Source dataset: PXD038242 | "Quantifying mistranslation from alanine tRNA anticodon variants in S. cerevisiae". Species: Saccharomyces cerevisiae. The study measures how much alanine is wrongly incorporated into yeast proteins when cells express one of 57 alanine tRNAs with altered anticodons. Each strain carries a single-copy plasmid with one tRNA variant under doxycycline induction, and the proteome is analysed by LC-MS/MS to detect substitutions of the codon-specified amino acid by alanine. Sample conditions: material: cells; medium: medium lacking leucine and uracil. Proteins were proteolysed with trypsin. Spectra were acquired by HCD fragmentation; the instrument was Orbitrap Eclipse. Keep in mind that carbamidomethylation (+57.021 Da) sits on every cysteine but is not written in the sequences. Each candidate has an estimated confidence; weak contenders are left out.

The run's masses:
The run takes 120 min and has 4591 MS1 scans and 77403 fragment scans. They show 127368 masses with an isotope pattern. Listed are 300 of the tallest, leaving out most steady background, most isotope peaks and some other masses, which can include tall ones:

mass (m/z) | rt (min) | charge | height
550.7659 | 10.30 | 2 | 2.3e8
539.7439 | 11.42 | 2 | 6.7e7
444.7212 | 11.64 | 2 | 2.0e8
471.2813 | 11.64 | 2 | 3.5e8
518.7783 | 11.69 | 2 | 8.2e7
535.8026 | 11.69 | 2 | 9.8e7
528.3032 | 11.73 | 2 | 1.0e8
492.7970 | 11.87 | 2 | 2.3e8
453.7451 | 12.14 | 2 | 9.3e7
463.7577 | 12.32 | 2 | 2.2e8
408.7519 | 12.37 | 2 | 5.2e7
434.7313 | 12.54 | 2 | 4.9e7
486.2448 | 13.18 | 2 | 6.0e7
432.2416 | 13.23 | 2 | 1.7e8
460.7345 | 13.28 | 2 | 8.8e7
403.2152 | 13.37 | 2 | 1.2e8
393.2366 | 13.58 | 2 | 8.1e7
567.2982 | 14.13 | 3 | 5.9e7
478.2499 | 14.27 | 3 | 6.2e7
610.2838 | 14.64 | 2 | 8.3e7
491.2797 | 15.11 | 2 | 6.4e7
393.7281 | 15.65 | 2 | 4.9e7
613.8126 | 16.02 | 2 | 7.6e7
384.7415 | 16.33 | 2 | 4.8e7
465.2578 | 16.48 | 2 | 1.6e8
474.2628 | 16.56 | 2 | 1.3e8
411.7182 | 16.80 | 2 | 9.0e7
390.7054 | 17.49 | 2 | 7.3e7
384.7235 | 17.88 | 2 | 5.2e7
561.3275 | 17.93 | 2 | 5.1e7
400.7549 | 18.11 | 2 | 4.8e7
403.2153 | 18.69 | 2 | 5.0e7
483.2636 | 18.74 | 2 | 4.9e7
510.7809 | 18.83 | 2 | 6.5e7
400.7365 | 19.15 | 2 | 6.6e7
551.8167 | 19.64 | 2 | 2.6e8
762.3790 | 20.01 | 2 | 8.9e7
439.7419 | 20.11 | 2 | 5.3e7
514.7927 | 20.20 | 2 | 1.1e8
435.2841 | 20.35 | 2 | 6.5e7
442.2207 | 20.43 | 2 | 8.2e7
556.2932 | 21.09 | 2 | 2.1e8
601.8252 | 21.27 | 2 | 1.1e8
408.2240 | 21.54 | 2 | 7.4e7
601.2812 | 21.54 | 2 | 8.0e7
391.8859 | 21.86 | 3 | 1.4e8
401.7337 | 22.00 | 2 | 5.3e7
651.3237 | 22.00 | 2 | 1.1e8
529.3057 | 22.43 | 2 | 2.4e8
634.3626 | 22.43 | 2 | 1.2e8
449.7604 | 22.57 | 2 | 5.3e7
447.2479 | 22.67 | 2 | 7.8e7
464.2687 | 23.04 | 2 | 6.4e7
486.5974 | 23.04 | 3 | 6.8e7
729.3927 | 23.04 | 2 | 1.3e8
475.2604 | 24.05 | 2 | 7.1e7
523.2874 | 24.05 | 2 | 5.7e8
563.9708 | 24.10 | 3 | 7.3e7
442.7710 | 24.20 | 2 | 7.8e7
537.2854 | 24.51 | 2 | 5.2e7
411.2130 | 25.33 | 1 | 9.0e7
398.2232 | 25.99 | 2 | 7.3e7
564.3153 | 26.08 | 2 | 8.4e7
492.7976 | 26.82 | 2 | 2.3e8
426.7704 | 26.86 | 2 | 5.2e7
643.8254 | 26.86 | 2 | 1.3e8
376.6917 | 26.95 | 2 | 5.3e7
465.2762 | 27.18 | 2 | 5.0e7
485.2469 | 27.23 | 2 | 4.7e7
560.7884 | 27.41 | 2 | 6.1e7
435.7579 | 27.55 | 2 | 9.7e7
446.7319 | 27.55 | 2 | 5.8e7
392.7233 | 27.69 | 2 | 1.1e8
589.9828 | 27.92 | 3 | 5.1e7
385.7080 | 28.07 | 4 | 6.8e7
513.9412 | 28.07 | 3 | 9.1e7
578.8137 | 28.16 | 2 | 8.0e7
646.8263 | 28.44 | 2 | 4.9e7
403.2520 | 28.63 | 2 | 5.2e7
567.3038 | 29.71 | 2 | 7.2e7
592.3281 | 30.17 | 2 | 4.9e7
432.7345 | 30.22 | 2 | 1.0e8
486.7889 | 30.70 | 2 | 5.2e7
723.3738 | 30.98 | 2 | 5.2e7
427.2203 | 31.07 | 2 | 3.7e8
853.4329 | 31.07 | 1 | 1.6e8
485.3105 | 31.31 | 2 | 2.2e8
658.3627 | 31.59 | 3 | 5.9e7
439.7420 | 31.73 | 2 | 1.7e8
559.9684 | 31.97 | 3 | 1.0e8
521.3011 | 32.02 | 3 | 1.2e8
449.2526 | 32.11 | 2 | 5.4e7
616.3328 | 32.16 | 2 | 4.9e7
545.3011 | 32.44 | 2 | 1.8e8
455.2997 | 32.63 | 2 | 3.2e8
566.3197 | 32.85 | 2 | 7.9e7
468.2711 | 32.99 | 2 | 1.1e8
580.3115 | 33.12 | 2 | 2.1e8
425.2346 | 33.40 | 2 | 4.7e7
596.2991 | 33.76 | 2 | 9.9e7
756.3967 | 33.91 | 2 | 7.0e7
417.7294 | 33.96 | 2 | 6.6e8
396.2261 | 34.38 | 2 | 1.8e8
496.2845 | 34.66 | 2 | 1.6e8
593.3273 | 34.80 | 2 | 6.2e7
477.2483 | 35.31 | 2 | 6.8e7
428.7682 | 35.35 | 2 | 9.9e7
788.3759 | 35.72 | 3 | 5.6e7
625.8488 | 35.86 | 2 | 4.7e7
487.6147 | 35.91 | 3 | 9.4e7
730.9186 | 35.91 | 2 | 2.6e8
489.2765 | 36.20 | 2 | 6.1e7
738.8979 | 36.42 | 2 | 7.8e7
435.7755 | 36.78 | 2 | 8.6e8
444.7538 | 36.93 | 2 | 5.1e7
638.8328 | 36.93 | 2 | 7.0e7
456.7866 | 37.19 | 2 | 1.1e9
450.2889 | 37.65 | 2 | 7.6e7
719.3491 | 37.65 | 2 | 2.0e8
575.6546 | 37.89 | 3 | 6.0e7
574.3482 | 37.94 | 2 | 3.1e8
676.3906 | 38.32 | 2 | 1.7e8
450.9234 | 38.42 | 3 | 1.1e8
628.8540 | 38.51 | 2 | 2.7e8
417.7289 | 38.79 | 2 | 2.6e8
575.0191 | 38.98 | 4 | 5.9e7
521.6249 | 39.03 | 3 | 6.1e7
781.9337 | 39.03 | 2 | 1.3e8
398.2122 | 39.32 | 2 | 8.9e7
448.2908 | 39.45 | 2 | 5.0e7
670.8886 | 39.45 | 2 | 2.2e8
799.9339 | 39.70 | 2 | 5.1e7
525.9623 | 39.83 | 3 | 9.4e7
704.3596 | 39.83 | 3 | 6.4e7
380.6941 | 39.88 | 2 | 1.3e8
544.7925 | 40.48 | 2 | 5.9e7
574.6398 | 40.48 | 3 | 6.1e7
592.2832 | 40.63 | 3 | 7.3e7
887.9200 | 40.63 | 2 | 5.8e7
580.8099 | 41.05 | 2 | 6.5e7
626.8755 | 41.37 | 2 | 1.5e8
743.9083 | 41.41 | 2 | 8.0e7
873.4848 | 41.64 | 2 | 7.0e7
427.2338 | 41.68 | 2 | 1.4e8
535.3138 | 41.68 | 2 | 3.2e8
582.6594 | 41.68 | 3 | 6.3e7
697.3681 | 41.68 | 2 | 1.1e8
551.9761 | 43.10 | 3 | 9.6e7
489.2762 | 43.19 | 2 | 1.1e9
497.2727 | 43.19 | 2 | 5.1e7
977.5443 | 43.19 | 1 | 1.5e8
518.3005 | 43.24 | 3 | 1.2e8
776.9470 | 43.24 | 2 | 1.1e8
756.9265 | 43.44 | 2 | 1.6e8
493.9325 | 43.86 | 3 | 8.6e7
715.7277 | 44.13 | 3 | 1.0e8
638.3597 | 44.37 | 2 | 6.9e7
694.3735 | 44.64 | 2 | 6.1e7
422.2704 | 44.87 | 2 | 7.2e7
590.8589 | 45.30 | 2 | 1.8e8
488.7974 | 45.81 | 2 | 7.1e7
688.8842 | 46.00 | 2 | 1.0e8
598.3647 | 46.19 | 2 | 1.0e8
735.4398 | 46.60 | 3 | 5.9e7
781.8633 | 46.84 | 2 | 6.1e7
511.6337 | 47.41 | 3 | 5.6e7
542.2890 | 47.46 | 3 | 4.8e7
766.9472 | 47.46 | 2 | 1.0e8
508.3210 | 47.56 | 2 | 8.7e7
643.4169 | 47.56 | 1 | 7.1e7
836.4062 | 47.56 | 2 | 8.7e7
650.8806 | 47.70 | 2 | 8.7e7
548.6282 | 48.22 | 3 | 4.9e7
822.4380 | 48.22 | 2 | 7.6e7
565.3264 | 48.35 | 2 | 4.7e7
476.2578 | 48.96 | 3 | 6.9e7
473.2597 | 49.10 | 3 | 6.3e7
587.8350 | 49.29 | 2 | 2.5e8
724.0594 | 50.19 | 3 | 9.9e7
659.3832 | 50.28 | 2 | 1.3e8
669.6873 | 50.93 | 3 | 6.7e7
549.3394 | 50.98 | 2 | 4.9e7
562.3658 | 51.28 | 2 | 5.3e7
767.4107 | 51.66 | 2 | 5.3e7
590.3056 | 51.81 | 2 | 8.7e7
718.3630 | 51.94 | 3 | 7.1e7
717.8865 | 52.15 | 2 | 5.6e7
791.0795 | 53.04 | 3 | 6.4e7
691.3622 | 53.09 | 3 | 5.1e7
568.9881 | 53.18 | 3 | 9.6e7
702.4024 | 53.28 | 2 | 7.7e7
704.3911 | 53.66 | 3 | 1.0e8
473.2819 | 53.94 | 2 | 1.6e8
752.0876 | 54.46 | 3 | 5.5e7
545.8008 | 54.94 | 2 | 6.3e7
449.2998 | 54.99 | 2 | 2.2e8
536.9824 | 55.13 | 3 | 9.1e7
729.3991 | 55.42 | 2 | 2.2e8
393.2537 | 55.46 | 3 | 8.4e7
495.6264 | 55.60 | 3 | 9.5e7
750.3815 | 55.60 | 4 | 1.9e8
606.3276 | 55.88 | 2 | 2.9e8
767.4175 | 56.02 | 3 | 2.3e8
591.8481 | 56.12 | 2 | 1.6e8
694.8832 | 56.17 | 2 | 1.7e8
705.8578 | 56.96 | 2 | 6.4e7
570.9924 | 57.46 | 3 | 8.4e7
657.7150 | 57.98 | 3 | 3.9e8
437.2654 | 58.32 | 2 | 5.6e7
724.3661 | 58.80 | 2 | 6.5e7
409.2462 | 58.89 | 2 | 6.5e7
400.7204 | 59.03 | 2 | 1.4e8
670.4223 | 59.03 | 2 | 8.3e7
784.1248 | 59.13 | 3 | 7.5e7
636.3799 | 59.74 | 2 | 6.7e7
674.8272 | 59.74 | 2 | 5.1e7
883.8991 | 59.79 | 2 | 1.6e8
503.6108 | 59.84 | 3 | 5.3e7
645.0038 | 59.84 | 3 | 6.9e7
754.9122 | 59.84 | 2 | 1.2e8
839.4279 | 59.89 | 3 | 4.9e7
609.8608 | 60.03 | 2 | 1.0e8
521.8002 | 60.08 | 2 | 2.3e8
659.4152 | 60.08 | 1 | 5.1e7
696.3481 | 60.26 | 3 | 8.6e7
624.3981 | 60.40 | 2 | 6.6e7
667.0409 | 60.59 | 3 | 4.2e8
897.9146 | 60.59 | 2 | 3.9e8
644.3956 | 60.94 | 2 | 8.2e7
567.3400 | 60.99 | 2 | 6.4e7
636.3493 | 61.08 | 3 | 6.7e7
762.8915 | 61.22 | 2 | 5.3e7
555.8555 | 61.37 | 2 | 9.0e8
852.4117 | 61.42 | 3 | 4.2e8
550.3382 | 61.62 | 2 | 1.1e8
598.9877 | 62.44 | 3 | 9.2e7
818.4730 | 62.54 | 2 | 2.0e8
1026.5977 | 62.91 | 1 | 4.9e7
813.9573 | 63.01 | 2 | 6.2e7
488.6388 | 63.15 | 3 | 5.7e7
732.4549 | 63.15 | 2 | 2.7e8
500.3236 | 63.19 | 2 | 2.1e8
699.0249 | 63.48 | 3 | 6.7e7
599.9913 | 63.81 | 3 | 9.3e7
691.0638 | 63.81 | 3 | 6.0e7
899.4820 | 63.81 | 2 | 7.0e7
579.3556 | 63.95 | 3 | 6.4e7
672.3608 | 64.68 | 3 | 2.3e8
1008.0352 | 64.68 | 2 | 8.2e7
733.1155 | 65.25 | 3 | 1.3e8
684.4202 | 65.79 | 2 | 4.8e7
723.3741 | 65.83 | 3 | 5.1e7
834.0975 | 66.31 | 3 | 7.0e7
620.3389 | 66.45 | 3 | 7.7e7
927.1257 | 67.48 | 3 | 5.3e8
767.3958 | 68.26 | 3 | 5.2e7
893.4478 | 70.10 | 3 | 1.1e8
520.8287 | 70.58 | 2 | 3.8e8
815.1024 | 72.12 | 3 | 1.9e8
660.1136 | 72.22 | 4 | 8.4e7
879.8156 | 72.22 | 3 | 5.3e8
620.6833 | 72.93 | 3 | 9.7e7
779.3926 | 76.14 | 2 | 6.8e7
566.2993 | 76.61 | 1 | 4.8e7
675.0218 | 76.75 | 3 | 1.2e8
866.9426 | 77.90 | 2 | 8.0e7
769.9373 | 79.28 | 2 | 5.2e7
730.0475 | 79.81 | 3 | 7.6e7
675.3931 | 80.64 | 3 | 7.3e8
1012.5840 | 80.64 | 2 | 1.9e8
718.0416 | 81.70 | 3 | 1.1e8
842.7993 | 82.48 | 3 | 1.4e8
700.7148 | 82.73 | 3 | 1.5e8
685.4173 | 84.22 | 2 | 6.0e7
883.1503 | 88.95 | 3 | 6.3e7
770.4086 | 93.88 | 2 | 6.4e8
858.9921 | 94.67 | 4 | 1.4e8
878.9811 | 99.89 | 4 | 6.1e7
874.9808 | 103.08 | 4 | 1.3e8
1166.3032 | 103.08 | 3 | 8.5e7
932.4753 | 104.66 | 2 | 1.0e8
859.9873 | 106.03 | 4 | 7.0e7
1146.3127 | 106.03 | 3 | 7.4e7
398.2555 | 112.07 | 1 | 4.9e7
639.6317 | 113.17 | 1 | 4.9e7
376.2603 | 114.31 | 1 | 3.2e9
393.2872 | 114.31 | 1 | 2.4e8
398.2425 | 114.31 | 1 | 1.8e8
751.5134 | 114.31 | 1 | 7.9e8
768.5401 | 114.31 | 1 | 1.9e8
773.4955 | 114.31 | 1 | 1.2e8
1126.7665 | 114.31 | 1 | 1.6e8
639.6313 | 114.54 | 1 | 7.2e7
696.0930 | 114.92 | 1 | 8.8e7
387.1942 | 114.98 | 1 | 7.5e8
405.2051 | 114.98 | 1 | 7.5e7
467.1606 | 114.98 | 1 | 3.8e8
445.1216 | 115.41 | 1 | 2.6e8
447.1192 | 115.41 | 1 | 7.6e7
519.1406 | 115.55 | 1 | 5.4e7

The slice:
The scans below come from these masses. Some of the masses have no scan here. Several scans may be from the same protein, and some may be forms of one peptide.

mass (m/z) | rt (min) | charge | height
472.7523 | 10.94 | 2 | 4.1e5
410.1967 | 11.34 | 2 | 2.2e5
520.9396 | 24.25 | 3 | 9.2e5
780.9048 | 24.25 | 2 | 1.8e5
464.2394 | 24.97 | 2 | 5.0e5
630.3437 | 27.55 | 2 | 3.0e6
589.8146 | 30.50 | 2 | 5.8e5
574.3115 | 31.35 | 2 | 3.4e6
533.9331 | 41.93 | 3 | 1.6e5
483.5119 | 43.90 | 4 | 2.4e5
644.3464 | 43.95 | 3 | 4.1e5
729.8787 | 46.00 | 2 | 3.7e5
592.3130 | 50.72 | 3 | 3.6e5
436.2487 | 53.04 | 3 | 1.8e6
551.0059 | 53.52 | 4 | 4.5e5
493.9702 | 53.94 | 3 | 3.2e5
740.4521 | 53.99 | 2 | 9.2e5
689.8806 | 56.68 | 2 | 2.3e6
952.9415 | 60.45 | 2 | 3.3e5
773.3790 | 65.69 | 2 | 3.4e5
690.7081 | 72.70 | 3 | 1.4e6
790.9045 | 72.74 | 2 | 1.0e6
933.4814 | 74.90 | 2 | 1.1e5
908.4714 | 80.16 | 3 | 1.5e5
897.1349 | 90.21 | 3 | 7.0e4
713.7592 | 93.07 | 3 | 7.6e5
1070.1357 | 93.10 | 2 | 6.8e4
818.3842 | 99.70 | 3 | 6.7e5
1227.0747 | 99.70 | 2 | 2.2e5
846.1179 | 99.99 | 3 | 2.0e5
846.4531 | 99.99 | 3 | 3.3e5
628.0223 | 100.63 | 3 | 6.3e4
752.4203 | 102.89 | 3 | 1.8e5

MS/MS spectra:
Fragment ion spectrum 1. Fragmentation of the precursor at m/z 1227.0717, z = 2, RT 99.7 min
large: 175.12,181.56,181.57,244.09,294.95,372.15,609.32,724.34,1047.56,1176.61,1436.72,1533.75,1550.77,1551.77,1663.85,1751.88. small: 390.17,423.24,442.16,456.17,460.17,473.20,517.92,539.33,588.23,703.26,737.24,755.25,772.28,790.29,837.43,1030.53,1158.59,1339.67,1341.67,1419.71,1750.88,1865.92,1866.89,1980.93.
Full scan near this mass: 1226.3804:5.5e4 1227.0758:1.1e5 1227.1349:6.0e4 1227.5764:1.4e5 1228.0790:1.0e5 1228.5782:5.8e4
Assigned peaks: 175.12: y1 | 423.24: y3 | 609.32: y4 | 724.34: y5 | 837.43: y6 | 1047.56: y8 | 1176.61: y9 | 1339.67: y10 | 1436.72: y11 | 1550.77: y12 | 1663.85: y13 | 1750.88: y14 | 1865.92: y15 | 1980.93: y16 | 244.09: b2 | 372.15: b3 | 473.20: b4 | 588.23: b5 | 703.26: b6 | 790.29: b7 | 1030.53: y8-NH3 | 1158.59: y9-H2O | 1533.75: y12-NH3 | 456.17: b4-NH3 | 772.28: b7-H2O | 390.17: int(PYE) | 460.17: int(QTDD) | 1551.77: y12 13C | 1751.88: y14 13C
Putative peptide: NEQTDDSINPYEPLIDWFTR, probability 99%
Protein: Ribosome biogenesis protein ERB1 (ERB1, Q04660)

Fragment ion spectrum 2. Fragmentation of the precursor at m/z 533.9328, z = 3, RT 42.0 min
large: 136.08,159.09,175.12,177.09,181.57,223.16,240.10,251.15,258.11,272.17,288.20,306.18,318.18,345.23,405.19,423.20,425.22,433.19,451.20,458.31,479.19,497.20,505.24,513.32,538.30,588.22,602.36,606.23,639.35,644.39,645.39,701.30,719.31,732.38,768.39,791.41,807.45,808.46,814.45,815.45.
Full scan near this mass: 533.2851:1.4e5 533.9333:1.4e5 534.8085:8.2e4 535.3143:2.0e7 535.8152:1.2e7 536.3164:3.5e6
Assigned peaks: 175.12: y1 | 425.22: y3 | 538.30: y4 | 639.35: y5 | 768.39: y6 | 606.23: b5 | 719.31: b6 | 588.22: b5-H2O | 701.30: b6-H2O | 136.08: imm(Y)
Putative peptide: EHSHDIIETIYSR, probability 99%
Protein: AP-1 accessory protein LAA1 (LAA1, P39526)

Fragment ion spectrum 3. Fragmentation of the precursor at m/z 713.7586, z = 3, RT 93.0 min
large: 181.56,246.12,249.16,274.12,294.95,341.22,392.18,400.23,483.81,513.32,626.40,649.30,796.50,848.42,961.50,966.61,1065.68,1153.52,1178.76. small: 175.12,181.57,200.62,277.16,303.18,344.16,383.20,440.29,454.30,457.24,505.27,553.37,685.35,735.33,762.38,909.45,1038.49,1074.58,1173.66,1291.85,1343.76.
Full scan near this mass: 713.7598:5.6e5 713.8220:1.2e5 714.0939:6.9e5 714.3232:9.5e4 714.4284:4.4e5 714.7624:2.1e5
Assigned peaks: 175.12: y1 | 303.18: y3 | 400.23: y4 | 200.62: y4 2+ | 513.32: y5 | 626.40: y6 | 796.50: y7 | 966.61: y8 | 483.81: y8 2+ | 1065.68: y9 | 1178.76: y10 | 1291.85: y11 | 277.16: b2 | 392.18: b3 | 505.27: b4 | 848.42: b7 | 961.50: b8 | 1074.58: b9 | 1173.66: b10 | 1343.76: b11 | 383.20: y4-NH3 | 249.16: a2 | 341.22: int(K[Acetyl]K[Acetyl]) | 344.16: int(SQQ) | 440.29: int(VK[Acetyl]K[Acetyl]) | 454.30: int(K[Acetyl]K[Acetyl]L) | 457.24: int(LSQQ) | 553.37: int(LVK[Acetyl]K[Acetyl])
Putative peptide: IYDLSQQILVK[Acetyl]K[Acetyl]LLPGAR, probability 90%
Protein: Ribosome biogenesis protein ERB1 (ERB1, Q04660)

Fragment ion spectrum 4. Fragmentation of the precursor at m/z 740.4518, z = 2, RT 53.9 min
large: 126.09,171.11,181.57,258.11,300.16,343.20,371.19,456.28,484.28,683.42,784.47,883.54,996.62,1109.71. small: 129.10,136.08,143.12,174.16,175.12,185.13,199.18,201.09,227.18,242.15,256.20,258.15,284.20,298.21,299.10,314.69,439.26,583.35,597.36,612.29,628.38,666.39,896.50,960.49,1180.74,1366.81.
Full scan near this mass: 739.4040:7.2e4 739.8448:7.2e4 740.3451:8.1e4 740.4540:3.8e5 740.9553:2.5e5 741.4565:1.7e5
Assigned peaks: 175.12: y1 | 683.42: y5 | 784.47: y6 | 883.54: y7 | 996.62: y8 | 1109.71: y9 | 1180.74: y10 | 1366.81: y12 | 171.11: b2 | 300.16: b3 | 371.19: b4 | 484.28: b5 | 597.36: b6 | 666.39: y5-NH3 | 143.12: a2 | 343.20: a4 | 456.28: a5 | 185.13: int(AI) | 199.18: int(II-CO) | 201.09: int(EA) | 227.18: int(II) | 242.15: int(K[Acetyl]A) | 258.11: int(GEA) | 298.21: int(AII) | 126.09: imm(K(ac)-NH3)
Putative peptide: IGEAIIVTPK[Acetyl]AK[Acetyl]R, probability 90%
Protein: AP-1 accessory protein LAA1 (LAA1, P39526)

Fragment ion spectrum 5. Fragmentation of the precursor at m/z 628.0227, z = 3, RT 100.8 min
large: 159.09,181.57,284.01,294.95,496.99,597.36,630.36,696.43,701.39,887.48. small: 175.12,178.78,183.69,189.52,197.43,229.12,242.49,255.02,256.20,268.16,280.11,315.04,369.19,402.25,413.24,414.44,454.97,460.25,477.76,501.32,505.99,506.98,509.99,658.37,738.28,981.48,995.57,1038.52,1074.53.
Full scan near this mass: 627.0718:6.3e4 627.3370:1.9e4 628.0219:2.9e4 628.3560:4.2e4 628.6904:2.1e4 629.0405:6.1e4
Assigned peaks: 175.12: y1 | 402.25: y3 | 501.32: y4 | 630.36: y5 | 701.39: y6 | 887.48: y7 | 413.24: b3 | 597.36: b5 | 696.43: b6 | 256.20: a2 | 159.09: imm(W)
Putative peptide: K[Acetyl]IELAVLDAWAEVVQR, probability 95%
Protein: AP-1 accessory protein LAA1 (LAA1, P39526)

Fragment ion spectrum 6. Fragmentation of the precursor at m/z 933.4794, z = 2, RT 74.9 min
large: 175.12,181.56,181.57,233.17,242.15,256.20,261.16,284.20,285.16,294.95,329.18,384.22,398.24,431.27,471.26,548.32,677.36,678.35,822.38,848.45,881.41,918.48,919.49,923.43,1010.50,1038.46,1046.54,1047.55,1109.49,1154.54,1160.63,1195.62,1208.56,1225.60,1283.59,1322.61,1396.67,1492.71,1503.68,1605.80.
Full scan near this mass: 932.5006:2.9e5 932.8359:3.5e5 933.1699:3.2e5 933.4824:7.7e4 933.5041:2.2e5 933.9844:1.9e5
Assigned peaks: 175.12: y1 | 548.32: y4 | 677.36: y5 | 923.43: y7 | 1038.46: y8 | 1109.49: y9 | 1208.56: y10 | 1322.61: y11 | 1492.71: y12 | 1605.80: y13 | 261.16: b2 | 233.17: a2 | 256.20: int(IK[Acetyl]-CO) | 284.20: int(IK[Acetyl]) | 285.16: int(K[Acetyl]N) | 384.22: int(K[Acetyl]NV) | 398.24: int(IK[Acetyl]N) | 431.27: int(FIK[Acetyl])
Putative peptide: IFIK[Acetyl]NVADMDEPYLR, probability 99%
Protein: AP-1 accessory protein LAA1 (LAA1, P39526)

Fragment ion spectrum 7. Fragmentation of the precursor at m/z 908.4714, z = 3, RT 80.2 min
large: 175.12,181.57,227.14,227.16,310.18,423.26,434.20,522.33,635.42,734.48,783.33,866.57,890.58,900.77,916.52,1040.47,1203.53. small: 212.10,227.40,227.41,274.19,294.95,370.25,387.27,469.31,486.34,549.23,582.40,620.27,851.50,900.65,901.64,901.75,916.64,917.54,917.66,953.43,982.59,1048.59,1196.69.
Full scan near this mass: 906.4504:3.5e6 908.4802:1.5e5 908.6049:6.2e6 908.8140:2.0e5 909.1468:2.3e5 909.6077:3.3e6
Assigned peaks: 175.12: y1 | 434.20: y4 | 549.23: y5 | 620.27: y6 | 783.33: y7 | 953.43: y8 | 1040.47: y9 | 1203.53: y10 | 982.59: b9 | 1196.69: b11 | 851.50: b8-H2O
Putative peptide: LSGVK[Acetyl]LQTIVDPNIYSK[Acetyl]YADGSDR, probability 30%; other, probability 70%
Protein: Ribosome biogenesis protein ERB1 (ERB1, Q04660), if the peptide is right

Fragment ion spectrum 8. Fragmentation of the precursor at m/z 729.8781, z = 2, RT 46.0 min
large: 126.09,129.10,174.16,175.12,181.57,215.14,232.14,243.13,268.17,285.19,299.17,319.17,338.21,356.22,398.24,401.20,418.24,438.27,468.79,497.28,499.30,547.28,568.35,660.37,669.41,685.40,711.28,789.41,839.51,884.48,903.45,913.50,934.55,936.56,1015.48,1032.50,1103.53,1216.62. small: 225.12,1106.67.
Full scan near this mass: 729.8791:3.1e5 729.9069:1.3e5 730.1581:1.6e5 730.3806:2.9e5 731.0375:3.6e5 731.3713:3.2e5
Assigned peaks: 232.14: y2 | 319.17: y3 | 418.24: y4 | 547.28: y5 | 660.37: y6 | 789.41: y7 | 903.45: y8 | 1032.50: y9 | 1103.53: y10 | 1216.62: y11 | 243.13: b2 | 356.22: b3 | 1015.48: y9-NH3 | 225.12: b2-H2O | 338.21: b3-H2O | 215.14: a2
Putative peptide: EILAENEIEVSRG, probability 99%
Protein: Iron transport multicopper oxidase FET5 (FET5, P43561)

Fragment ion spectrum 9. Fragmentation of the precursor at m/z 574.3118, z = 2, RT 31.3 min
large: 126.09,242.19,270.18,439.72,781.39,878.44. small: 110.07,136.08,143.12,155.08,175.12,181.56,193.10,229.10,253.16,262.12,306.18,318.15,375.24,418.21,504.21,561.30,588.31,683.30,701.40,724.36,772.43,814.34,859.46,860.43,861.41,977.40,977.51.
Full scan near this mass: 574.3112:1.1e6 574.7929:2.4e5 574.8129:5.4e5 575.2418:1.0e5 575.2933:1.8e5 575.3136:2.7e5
Assigned peaks: 175.12: y1 | 375.24: y3 | 561.30: y5 | 724.36: y6 | 781.39: y7 | 878.44: y8 | 439.72: y8 2+ | 977.51: y9 | 270.18: b2 | 861.41: y8-NH3 | 253.16: b2-NH3 | 143.12: a1 | 242.19: a2 | 155.08: int(PG) | 318.15: int(PGY) | 504.21: int(PGYGE) | 126.09: imm(K(ac)-NH3) | 136.08: imm(Y)
Putative peptide: K[Acetyl]VPGYGESIR, probability 98%
Protein: Ribosome biogenesis protein ERB1 (ERB1, Q04660)

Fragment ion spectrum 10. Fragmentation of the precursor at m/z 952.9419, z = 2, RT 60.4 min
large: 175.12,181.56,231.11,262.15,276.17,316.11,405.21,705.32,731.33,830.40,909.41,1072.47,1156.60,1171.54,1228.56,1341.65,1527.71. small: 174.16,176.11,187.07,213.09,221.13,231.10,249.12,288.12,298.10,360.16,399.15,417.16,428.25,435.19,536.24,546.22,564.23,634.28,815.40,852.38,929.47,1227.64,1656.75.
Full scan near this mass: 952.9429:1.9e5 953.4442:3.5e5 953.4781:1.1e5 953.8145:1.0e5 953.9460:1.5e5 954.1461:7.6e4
Assigned peaks: 175.12: y1 | 276.17: y2 | 405.21: y3 | 634.28: y5 | 705.32: y6 | 852.38: y7 | 909.41: y8 | 1072.47: y9 | 1171.54: y10 | 1228.56: y11 | 1341.65: y12 | 1527.71: y14 | 1656.75: y15 | 249.12: b2 | 435.19: b4 | 564.23: b5 | 231.11: b2-H2O | 360.16: b3-H2O | 546.22: b5-H2O | 815.40: b8-H2O | 221.13: a2 | 536.24: a5 | 187.07: int(EG) | 213.09: int(TE-H2O) | 231.10: int(TE) | 288.12: int(TEG) | 298.10: int(EGE-H2O) | 316.11: int(EGE) | 417.16: int(TEGE)
Putative peptide: FTEGEIGVYGFANDETR, probability 99%
Protein: AP-1 accessory protein LAA1 (LAA1, P39526)

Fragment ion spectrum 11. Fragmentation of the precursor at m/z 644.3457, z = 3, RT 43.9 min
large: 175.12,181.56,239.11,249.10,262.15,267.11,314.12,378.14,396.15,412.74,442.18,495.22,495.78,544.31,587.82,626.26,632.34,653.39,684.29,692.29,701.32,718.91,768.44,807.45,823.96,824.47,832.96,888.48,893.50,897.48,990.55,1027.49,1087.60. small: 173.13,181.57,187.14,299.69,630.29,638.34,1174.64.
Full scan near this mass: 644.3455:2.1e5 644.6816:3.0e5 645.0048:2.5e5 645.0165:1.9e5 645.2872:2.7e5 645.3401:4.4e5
Assigned peaks: 175.12: y1 | 299.69: y4 2+ | 824.47: y6 | 412.74: y6 2+ | 653.39: y11 2+ | 718.91: y12 2+ | 768.44: y13 2+ | 832.96: y14 2+ | 897.48: y15 2+ | 267.11: b2 | 396.15: b3 | 495.22: b4 | 626.26: b5 | 807.45: y6-NH3 | 823.96: y14-H2O 2+ | 888.48: y15-H2O 2+ | 249.10: b2-H2O | 378.14: b3-H2O | 239.11: a2 | 638.34: precursor-H2O 3+
Putative peptide: HEEVMPLTAVPEPK[Acetyl]RR, probability 99%
Protein: Ribosome biogenesis protein ERB1 (ERB1, Q04660)

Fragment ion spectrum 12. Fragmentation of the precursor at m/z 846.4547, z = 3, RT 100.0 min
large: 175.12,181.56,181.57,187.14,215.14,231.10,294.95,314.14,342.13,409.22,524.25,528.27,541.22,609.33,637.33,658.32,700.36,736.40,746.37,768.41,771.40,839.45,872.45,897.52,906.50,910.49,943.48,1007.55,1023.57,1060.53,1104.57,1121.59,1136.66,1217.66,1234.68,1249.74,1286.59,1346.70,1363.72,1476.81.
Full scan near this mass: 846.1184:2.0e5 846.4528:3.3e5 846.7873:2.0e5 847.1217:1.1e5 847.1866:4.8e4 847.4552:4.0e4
Assigned peaks: 175.12: y1 | 409.22: y3 | 524.25: y4 | 637.33: y5 | 736.40: y6 | 906.50: y7 | 1007.55: y8 | 1121.59: y9 | 1234.68: y10 | 1363.72: y11 | 1476.81: y12 | 215.14: b2 | 1060.53: b10 | 1104.57: y9-NH3 | 1217.66: y10-NH3 | 609.33: y10-NH3 2+ | 1346.70: y11-NH3 | 528.27: b5-H2O | 187.14: a2 | 231.10: int(TE)
Putative peptide: TLTETVGPNFLELNTK[Acetyl]VLDSFR at M+1, probability 99%
Protein: AP-1 accessory protein LAA1 (LAA1, P39526)

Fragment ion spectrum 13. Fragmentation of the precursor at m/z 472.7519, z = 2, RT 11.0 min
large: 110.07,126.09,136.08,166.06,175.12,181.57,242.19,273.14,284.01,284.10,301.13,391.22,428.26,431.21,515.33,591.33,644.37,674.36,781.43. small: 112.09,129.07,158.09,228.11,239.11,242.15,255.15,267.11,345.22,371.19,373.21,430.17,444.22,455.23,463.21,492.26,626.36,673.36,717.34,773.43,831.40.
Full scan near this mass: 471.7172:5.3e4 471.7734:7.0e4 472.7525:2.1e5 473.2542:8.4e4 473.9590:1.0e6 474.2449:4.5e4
Assigned peaks: 175.12: y1 | 345.22: y3 | 515.33: y4 | 644.37: y5 | 781.43: y6 | 391.22: y6 2+ | 301.13: b2 | 430.17: b3 | 158.09: y1-NH3 | 626.36: y5-H2O | 273.14: a2 | 239.11: int(HE-CO) | 242.15: int(K[Acetyl]A) | 267.11: int(HE) | 371.19: int(EK[Acetyl]A) | 110.07: imm(H) | 112.09: imm(R-NH3) | 126.09: imm(K(ac)-NH3) | 136.08: imm(Y)
Putative peptide: YHEK[Acetyl]AVR, probability 99%
Protein: Ribosome biogenesis protein ERB1 (ERB1, Q04660)

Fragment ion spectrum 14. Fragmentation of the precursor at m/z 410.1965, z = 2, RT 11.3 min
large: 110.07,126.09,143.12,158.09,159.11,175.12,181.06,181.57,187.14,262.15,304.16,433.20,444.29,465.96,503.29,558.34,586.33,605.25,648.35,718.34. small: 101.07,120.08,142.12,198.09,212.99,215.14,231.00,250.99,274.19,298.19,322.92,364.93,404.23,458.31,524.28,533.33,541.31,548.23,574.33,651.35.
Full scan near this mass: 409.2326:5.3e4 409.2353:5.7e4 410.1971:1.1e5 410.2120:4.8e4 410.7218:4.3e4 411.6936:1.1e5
Assigned peaks: 175.12: y1 | 304.16: y2 | 433.20: y3 | 548.23: y4 | 605.25: y5 | 718.34: y6 | 215.14: b2 | 158.09: y1-NH3 | 187.14: a2
Putative peptide: TLGDEER, probability 99%
Protein: AP-1 accessory protein LAA1 (LAA1, P39526)

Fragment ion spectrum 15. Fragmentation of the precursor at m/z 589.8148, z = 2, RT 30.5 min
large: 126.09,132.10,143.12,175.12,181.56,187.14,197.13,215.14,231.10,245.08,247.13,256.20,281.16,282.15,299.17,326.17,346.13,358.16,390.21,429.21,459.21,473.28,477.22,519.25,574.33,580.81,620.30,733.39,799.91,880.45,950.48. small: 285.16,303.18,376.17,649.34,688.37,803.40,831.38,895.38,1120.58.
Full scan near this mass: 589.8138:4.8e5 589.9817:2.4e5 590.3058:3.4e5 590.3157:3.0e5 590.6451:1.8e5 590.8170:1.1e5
Assigned peaks: 175.12: y1 | 390.21: y3 | 519.25: y4 | 620.30: y5 | 733.39: y6 | 880.45: y7 | 299.17: b2 | 281.16: b2-H2O | 282.15: b2-NH3 | 429.21: b3-NH3 | 580.81: precursor-H2O 2+ | 187.14: int(LT-CO) | 197.13: int(LT-H2O) | 215.14: int(LT) | 231.10: int(TE) | 126.09: imm(K(ac)-NH3) | 143.12: imm(K(ac))
Putative peptide: QK[Acetyl]FLTEQSR, probability 98%
Protein: AP-1 accessory protein LAA1 (LAA1, P39526)

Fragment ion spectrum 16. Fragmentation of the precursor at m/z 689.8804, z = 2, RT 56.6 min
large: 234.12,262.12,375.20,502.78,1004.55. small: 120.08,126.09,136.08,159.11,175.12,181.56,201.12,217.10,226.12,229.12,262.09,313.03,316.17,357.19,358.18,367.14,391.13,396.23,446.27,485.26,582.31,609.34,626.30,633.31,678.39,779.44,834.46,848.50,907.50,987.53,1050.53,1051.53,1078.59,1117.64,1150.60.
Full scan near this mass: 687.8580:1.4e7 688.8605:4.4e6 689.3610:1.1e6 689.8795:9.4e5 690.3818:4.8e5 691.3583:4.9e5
Assigned peaks: 175.12: y1 | 446.27: y4 | 609.34: y5 | 779.44: y6 | 907.50: y7 | 1004.55: y8 | 502.78: y8 2+ | 1117.64: y9 | 262.12: b2 | 375.20: b3 | 987.53: y8-NH3 | 357.19: b3-H2O | 358.18: b3-NH3 | 582.31: b5-H2O | 234.12: a2 | 226.12: int(PQ) | 396.23: int(PQK[Acetyl]) | 120.08: imm(F) | 126.09: imm(K(ac)-NH3) | 136.08: imm(Y)
Putative peptide: NFIPQK[Acetyl]YSALR, probability 99%
Protein: Ribosome biogenesis protein ERB1 (ERB1, Q04660)

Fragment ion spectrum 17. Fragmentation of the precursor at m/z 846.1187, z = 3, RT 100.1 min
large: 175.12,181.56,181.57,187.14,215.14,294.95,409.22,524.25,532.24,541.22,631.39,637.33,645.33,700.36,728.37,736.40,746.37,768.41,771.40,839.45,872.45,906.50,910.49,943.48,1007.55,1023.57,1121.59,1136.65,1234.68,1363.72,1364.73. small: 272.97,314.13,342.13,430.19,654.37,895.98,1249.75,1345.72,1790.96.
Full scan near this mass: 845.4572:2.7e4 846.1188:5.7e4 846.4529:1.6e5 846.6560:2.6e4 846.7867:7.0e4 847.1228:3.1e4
Assigned peaks: 175.12: y1 | 409.22: y3 | 524.25: y4 | 637.33: y5 | 736.40: y6 | 906.50: y7 | 1007.55: y8 | 1121.59: y9 | 1234.68: y10 | 1363.72: y11 | 215.14: b2 | 1345.72: y11-H2O | 187.14: a2 | 1364.73: y11 13C
Putative peptide: TLTETVGPNFLELNTK[Acetyl]VLDSFR, probability 99%
Protein: AP-1 accessory protein LAA1 (LAA1, P39526)

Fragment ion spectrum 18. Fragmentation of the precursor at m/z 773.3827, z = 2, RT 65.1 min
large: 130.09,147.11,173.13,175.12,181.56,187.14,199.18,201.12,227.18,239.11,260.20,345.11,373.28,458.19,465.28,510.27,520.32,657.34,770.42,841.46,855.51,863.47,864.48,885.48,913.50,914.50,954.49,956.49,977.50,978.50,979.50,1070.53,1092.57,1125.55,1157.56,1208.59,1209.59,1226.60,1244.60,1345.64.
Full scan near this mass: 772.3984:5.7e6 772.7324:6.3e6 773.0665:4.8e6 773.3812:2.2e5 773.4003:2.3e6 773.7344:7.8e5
Assigned peaks: 175.12: y1 | 510.27: y4 | 657.34: y5 | 770.42: y6 | 841.46: y7 | 956.49: y8 | 1070.53: y9 | 1157.56: y10 | 1244.60: y11 | 1345.64: y12 | 201.12: b2 | 173.13: a2
Putative peptide: SITSSNDALFSFTR, probability 99%
Protein: AP-1 accessory protein LAA1 (LAA1, P39526)

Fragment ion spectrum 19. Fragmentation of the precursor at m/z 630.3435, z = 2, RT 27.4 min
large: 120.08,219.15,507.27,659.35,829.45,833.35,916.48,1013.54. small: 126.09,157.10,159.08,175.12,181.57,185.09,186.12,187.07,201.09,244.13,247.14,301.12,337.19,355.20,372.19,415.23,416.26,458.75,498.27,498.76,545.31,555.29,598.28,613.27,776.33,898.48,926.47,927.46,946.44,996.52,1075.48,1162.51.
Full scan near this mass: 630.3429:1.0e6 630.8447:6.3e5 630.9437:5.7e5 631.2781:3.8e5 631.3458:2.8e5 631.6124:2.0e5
Assigned peaks: 175.12: y1 | 416.26: y3 | 545.31: y4 | 659.35: y5 | 829.45: y6 | 415.23: y6 2+ | 916.48: y7 | 458.75: y7 2+ | 1013.54: y8 | 507.27: y8 2+ | 247.14: b2 | 898.48: y7-H2O | 996.52: y8-NH3 | 498.27: y8-H2O 2+ | 498.76: y8-NH3 2+ | 219.15: a2 | 157.10: int(PS-CO) | 185.09: int(PS) | 201.09: int(EA) | 337.19: int(PSK[Acetyl]-H2O) | 355.20: int(PSK[Acetyl]) | 372.19: int(SK[Acetyl]N) | 598.28: int(PSK[Acetyl]NE) | 120.08: imm(F) | 126.09: imm(K(ac)-NH3)
Putative peptide: FVPSK[Acetyl]NEAK[Acetyl]R, probability 90%
Protein: Ribosome biogenesis protein ERB1 (ERB1, Q04660)

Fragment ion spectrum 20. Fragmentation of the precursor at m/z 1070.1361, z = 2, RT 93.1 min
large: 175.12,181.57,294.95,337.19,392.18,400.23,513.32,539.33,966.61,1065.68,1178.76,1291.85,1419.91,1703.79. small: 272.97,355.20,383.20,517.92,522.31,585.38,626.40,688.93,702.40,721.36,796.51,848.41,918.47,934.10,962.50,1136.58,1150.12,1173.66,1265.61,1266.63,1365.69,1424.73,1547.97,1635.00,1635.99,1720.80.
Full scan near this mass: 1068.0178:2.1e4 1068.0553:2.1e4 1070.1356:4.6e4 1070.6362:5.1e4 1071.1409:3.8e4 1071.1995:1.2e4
Same neutral mass as scan 3, at another charge and at about the same time. Recurring here: that scan's y4, y5, y6, y7, y8, y9, y10 and y11.
Assigned peaks: 175.12: y1 | 400.23: y4 | 513.32: y5 | 626.40: y6 | 796.51: y7 | 966.61: y8 | 1065.68: y9 | 1178.76: y10 | 1291.85: y11 | 1419.91: y12 | 1547.97: y13 | 1635.00: y14 | 392.18: b3 | 848.41: b7 | 1173.66: b10 | 383.20: y4-NH3 | 1635.99: y14 13C
Putative peptide: IYDLSQQILVK[Acetyl]K[Acetyl]LLPGAR, probability 90%
Protein: Ribosome biogenesis protein ERB1 (ERB1, Q04660)

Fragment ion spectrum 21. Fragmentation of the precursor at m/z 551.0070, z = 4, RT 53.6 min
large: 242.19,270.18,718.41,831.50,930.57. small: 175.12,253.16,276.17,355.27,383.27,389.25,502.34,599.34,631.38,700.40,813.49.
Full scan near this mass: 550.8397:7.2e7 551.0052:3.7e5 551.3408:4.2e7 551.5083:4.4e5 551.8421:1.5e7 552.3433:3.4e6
Assigned peaks: none made
Putative peptide: unassigned

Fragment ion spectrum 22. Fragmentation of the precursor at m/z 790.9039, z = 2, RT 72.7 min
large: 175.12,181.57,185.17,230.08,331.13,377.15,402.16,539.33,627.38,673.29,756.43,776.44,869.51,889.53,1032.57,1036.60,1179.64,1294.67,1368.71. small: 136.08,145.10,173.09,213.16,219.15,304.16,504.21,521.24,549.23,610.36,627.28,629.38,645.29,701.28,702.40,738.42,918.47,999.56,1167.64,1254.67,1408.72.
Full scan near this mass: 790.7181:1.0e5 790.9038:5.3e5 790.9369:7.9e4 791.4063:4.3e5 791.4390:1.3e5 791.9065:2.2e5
Assigned peaks: 175.12: y1 | 304.16: y2 | 627.38: y5 | 756.43: y6 | 869.51: y7 | 1032.57: y8 | 1179.64: y9 | 1294.67: y10 | 1408.72: y11 | 173.09: b2 | 402.16: b4 | 549.23: b5 | 610.36: y5-NH3 | 738.42: y6-H2O | 145.10: a2 | 521.24: a5 | 230.08: int(ND) | 331.13: int(TND) | 377.15: int(NDF) | 136.08: imm(Y)
Putative peptide: ATNDFYLEPLIER, probability 99%
Protein: Iron transport multicopper oxidase FET5 (FET5, P43561)

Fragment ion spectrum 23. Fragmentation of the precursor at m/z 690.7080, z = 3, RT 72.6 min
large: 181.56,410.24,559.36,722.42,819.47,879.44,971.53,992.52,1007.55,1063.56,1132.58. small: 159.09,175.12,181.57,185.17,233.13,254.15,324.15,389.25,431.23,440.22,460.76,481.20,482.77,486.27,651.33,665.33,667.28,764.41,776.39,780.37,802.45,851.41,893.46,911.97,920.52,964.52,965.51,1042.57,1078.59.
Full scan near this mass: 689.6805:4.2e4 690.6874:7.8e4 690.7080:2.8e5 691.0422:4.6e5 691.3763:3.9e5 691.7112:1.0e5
Assigned peaks: 175.12: y1 | 389.25: y3 | 559.36: y4 | 722.42: y5 | 819.47: y6 | 410.24: y6 2+ | 920.52: y7 | 460.76: y7 2+ | 1007.55: y8 | 1078.59: y9 | 651.33: b5 | 764.41: b6 | 879.44: b7 | 440.22: b7 2+ | 992.52: b8 | 1063.56: b9 | 802.45: y6-NH3 | 1132.58: b10-H2O | 185.17: a2 | 324.15: int(WH) | 431.23: int(PYK[Acetyl]) | 481.20: int(HDLD) | 159.09: imm(W)
Putative peptide: VLWHDLDLASTPYK[Acetyl]TLR, probability 99%
Protein: Ribosome biogenesis protein ERB1 (ERB1, Q04660)

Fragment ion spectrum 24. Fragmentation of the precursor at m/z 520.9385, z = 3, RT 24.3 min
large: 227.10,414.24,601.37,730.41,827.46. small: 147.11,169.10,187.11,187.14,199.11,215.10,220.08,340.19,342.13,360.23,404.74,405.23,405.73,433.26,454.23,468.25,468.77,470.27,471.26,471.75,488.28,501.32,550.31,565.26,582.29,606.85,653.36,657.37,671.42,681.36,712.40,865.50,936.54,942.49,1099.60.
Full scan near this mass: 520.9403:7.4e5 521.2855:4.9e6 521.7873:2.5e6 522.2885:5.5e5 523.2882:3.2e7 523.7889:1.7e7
Assigned peaks: 501.32: y4 | 671.42: y5 | 404.74: y6 2+ | 865.50: y7 | 433.26: y7 2+ | 936.54: y8 | 468.77: y8 2+ | 1099.60: y9 | 550.31: y9 2+ | 606.85: y10 2+ | 657.37: y11 2+ | 220.08: a2
Putative peptide: CSTIYAGHK[Acetyl]GK[Acetyl]VR, probability 40%; other, probability 60%
Protein: Ribosome biogenesis protein ERB1 (ERB1, Q04660), if the peptide is right

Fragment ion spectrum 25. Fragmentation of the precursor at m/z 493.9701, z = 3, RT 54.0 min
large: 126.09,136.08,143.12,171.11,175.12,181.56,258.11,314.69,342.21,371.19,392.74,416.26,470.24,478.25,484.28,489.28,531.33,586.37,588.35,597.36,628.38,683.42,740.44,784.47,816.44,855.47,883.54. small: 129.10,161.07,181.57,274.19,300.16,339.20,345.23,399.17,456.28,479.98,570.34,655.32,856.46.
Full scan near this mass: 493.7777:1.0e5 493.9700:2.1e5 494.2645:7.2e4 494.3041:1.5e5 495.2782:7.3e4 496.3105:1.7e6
The same neutral mass as scan 4, in a different charge state and at about the same time. Shared peaks include scan 4's b3, b4, b5, b6, y1, y5, y6 and y7.
Assigned peaks: 175.12: y1 | 345.23: y2 | 416.26: y3 | 586.37: y4 | 683.42: y5 | 342.21: y5 2+ | 784.47: y6 | 392.74: y6 2+ | 883.54: y7 | 171.11: b2 | 300.16: b3 | 371.19: b4 | 484.28: b5 | 597.36: b6 | 143.12: a2 | 456.28: a5 | 258.11: int(GEA) | 339.20: int(PK[Acetyl]A) | 126.09: imm(K(ac)-NH3)
Putative peptide: IGEAIIVTPK[Acetyl]AK[Acetyl]R, probability 90%
Protein: AP-1 accessory protein LAA1 (LAA1, P39526)

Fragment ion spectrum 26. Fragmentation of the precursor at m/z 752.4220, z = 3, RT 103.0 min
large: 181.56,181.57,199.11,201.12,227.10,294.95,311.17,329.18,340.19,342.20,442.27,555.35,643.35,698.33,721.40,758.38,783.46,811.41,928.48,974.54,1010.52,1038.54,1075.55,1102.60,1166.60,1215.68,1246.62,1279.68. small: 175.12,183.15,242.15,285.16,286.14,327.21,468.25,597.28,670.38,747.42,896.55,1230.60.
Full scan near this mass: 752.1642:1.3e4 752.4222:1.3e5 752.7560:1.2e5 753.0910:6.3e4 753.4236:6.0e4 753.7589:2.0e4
Assigned peaks: 175.12: y1 | 643.35: y6 | 758.38: y7 | 928.48: y8 | 1075.55: y9 | 1246.62: y11 | 201.12: b2 | 329.18: b3 | 442.27: b4 | 555.35: b5 | 783.46: b7 | 896.55: b8 | 311.17: b3-H2O | 242.15: int(QL) | 285.16: int(LGN) | 286.14: int(K[Acetyl]D) | 342.20: int(LID)
Putative peptide: ISQLLIDLLGNFK[Acetyl]DPNSGIR, probability 99%
Protein: AP-1 accessory protein LAA1 (LAA1, P39526)

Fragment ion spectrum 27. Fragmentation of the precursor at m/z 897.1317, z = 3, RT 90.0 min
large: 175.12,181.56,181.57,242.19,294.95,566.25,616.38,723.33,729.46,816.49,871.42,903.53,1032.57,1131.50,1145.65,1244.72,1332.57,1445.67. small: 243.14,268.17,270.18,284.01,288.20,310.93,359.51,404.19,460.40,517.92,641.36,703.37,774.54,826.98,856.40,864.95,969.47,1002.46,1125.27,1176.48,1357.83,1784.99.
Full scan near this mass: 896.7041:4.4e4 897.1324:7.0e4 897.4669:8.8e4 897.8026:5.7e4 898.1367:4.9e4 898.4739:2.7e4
Assigned peaks: 175.12: y1 | 288.20: y2 | 616.38: y5 | 729.46: y6 | 816.49: y7 | 903.53: y8 | 1032.57: y9 | 1145.65: y10 | 1244.72: y11 | 270.18: b2 | 641.36: b5 | 871.42: b7 | 1002.46: b8 | 1131.50: b9 | 566.25: b9 2+ | 1332.57: b11 | 1445.67: b12 | 723.33: b12 2+ | 242.19: a2 | 243.14: int(LE)
Putative peptide: K[Acetyl]VSNK[Acetyl]DDMESNIVLESSINTLLR, probability 75%; other, probability 25%
Protein: AP-1 accessory protein LAA1 (LAA1, P39526), if the peptide is right

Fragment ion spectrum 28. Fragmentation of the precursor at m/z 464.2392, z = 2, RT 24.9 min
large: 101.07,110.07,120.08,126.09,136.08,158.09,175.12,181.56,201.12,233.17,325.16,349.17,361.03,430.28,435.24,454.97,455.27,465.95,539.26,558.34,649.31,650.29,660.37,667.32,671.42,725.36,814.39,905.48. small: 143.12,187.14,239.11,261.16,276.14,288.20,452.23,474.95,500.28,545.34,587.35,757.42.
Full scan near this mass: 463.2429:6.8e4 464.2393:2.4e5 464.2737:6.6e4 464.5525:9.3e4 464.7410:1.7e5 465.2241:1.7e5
Assigned peaks: 175.12: y1 | 452.23: y3 | 539.26: y4 | 667.32: y5 | 814.39: y6 | 261.16: b2 | 158.09: y1-NH3 | 649.31: y5-H2O | 650.29: y5-NH3 | 325.16: y5-H2O 2+ | 233.17: a2 | 276.14: int(FQ) | 101.07: imm(Q) | 120.08: imm(F) | 136.08: imm(Y)
Putative peptide: LFQSYNR, probability 95%
Protein: AP-1 accessory protein LAA1 (LAA1, P39526)

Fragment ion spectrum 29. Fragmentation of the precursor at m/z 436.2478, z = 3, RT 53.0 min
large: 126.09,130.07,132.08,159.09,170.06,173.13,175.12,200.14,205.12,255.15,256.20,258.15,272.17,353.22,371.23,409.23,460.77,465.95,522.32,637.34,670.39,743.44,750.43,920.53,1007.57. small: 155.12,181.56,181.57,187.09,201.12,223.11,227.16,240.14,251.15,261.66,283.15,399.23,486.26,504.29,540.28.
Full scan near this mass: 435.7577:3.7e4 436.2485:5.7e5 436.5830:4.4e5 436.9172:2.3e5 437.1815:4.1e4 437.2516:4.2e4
Assigned peaks: 175.12: y1 | 272.17: y2 | 409.23: y3 | 205.12: y3 2+ | 522.32: y4 | 261.66: y4 2+ | 637.34: y5 | 750.43: y6 | 920.53: y7 | 460.77: y7 2+ | 1007.57: y8 | 504.29: y8 2+ | 670.39: b5 | 255.15: y2-NH3 | 540.28: b4-NH3 | 173.13: int(LS-CO) | 201.12: int(LS) | 240.14: int(SK[Acetyl]-H2O) | 251.15: int(IH) | 258.15: int(SK[Acetyl]) | 353.22: int(LSK[Acetyl]-H2O) | 371.23: int(LSK[Acetyl]) | 399.23: int(K[Acetyl]ID) | 486.26: int(SK[Acetyl]ID) | 126.09: imm(K(ac)-NH3) | 159.09: imm(W)
Putative peptide: WLSK[Acetyl]IDIHPR, probability 99%
Protein: Ribosome biogenesis protein ERB1 (ERB1, Q04660)

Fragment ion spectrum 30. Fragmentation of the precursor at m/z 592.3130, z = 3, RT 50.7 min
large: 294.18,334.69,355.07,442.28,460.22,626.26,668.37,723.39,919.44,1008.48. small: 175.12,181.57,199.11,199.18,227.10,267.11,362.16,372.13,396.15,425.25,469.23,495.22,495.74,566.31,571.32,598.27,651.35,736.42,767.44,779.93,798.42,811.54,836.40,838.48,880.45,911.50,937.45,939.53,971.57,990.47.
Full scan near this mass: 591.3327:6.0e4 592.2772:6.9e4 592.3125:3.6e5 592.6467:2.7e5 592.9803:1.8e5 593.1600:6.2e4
Compared with scan 11, the neutral mass is about 156.10 Da lighter. Shared peaks include that scan's b2, b3, b4, b5 and y1. Shifted by that mass, divided by the ion's charge: that scan's y6 to 668.37 (y5 here), y6 2+ to 334.69 (y5 2+ here).
Assigned peaks: 175.12: y1 | 442.28: y3 | 571.32: y4 | 668.37: y5 | 334.69: y5 2+ | 767.44: y6 | 838.48: y7 | 939.53: y8 | 267.11: b2 | 396.15: b3 | 495.22: b4 | 626.26: b5 | 362.16: b6 2+ | 836.40: b7 | 937.45: b8 | 469.23: b8 2+ | 1008.48: b9 | 425.25: y3-NH3 | 651.35: y5-NH3 | 919.44: b8-H2O | 460.22: b8-H2O 2+ | 990.47: b9-H2O | 495.74: b9-H2O 2+ | 598.27: a5 | 199.11: int(PE-CO) | 227.10: int(PE)
Putative peptide: HEEVMPLTAVPEPK[Acetyl]R, probability 99%
Protein: Ribosome biogenesis protein ERB1 (ERB1, Q04660)

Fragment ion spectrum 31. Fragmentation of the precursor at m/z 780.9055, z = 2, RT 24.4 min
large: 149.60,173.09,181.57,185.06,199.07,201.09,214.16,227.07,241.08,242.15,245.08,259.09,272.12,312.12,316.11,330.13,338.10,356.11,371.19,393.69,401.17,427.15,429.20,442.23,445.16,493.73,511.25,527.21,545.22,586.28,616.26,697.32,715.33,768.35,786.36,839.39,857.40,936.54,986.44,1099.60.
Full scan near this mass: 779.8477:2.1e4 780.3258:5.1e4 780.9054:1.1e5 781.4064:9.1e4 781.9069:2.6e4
Assigned peaks: none made
Putative peptide: no peptide assigned

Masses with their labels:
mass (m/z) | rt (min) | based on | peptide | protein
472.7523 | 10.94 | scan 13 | YHEK[Acetyl]AVR | ERB1
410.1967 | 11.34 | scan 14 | TLGDEER | LAA1
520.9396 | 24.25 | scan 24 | CSTIYAGHK[Acetyl]GK[Acetyl]VR (only a guess) | ERB1, if the peptide is right
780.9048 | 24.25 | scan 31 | unknown | -
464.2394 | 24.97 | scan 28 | LFQSYNR | LAA1
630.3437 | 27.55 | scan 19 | FVPSK[Acetyl]NEAK[Acetyl]R | ERB1
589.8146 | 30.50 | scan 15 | QK[Acetyl]FLTEQSR | LAA1
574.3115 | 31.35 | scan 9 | K[Acetyl]VPGYGESIR | ERB1
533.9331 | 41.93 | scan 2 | EHSHDIIETIYSR | LAA1
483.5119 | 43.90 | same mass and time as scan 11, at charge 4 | HEEVMPLTAVPEPK[Acetyl]RR | ERB1
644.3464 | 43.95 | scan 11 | HEEVMPLTAVPEPK[Acetyl]RR | ERB1
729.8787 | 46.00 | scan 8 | EILAENEIEVSRG | FET5
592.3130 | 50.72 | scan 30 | HEEVMPLTAVPEPK[Acetyl]R | ERB1
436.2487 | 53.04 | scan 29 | WLSK[Acetyl]IDIHPR | ERB1
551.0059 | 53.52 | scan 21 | unknown | -
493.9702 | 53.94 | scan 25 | IGEAIIVTPK[Acetyl]AK[Acetyl]R | LAA1
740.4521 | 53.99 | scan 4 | IGEAIIVTPK[Acetyl]AK[Acetyl]R | LAA1
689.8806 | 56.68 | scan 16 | NFIPQK[Acetyl]YSALR | ERB1
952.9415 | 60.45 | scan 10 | FTEGEIGVYGFANDETR | LAA1
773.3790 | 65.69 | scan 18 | SITSSNDALFSFTR | LAA1
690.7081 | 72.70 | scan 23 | VLWHDLDLASTPYK[Acetyl]TLR | ERB1
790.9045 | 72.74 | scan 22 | ATNDFYLEPLIER | FET5
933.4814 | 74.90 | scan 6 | IFIK[Acetyl]NVADMDEPYLR | LAA1
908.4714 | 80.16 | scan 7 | LSGVK[Acetyl]LQTIVDPNIYSK[Acetyl]YADGSDR (only a guess) | ERB1, if the peptide is right
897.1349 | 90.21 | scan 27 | K[Acetyl]VSNK[Acetyl]DDMESNIVLESSINTLLR (uncertain) | LAA1, if the peptide is right
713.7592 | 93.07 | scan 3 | IYDLSQQILVK[Acetyl]K[Acetyl]LLPGAR | ERB1
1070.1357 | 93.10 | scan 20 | IYDLSQQILVK[Acetyl]K[Acetyl]LLPGAR | ERB1
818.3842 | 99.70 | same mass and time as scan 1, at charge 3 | NEQTDDSINPYEPLIDWFTR | ERB1
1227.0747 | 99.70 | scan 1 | NEQTDDSINPYEPLIDWFTR | ERB1
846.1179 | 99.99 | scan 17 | TLTETVGPNFLELNTK[Acetyl]VLDSFR | LAA1
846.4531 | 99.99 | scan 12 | TLTETVGPNFLELNTK[Acetyl]VLDSFR at M+1 | LAA1
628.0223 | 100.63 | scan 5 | K[Acetyl]IELAVLDAWAEVVQR | LAA1
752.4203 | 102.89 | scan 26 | ISQLLIDLLGNFK[Acetyl]DPNSGIR | LAA1

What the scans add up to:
- Scans 1, 3, 9, 11, 13, 16, 19, 20, 23, 29 and 30: 10 peptides of Ribosome biogenesis protein ERB1 (ERB1, Q04660). These scans cover residues 230-275, 365-385, 664-691 and 704-727 of its 807 residues. Scans 7 and 24 may belong here too.
- Scans 2, 4, 5, 6, 10, 12, 14, 15, 17, 18, 25, 26 and 28: 11 peptides of AP-1 accessory protein LAA1 (LAA1, P39526). These scans cover residues 262-291, 963-993, 1098-1119, 1272-1278 and 1452-1514 of its 2014 residues. Scan 27 may belong here too.
- Scans 8 and 22: 2 peptides of Iron transport multicopper oxidase FET5 (FET5, P43561). These scans cover residues 322-334 and 610-622 of its 622 residues.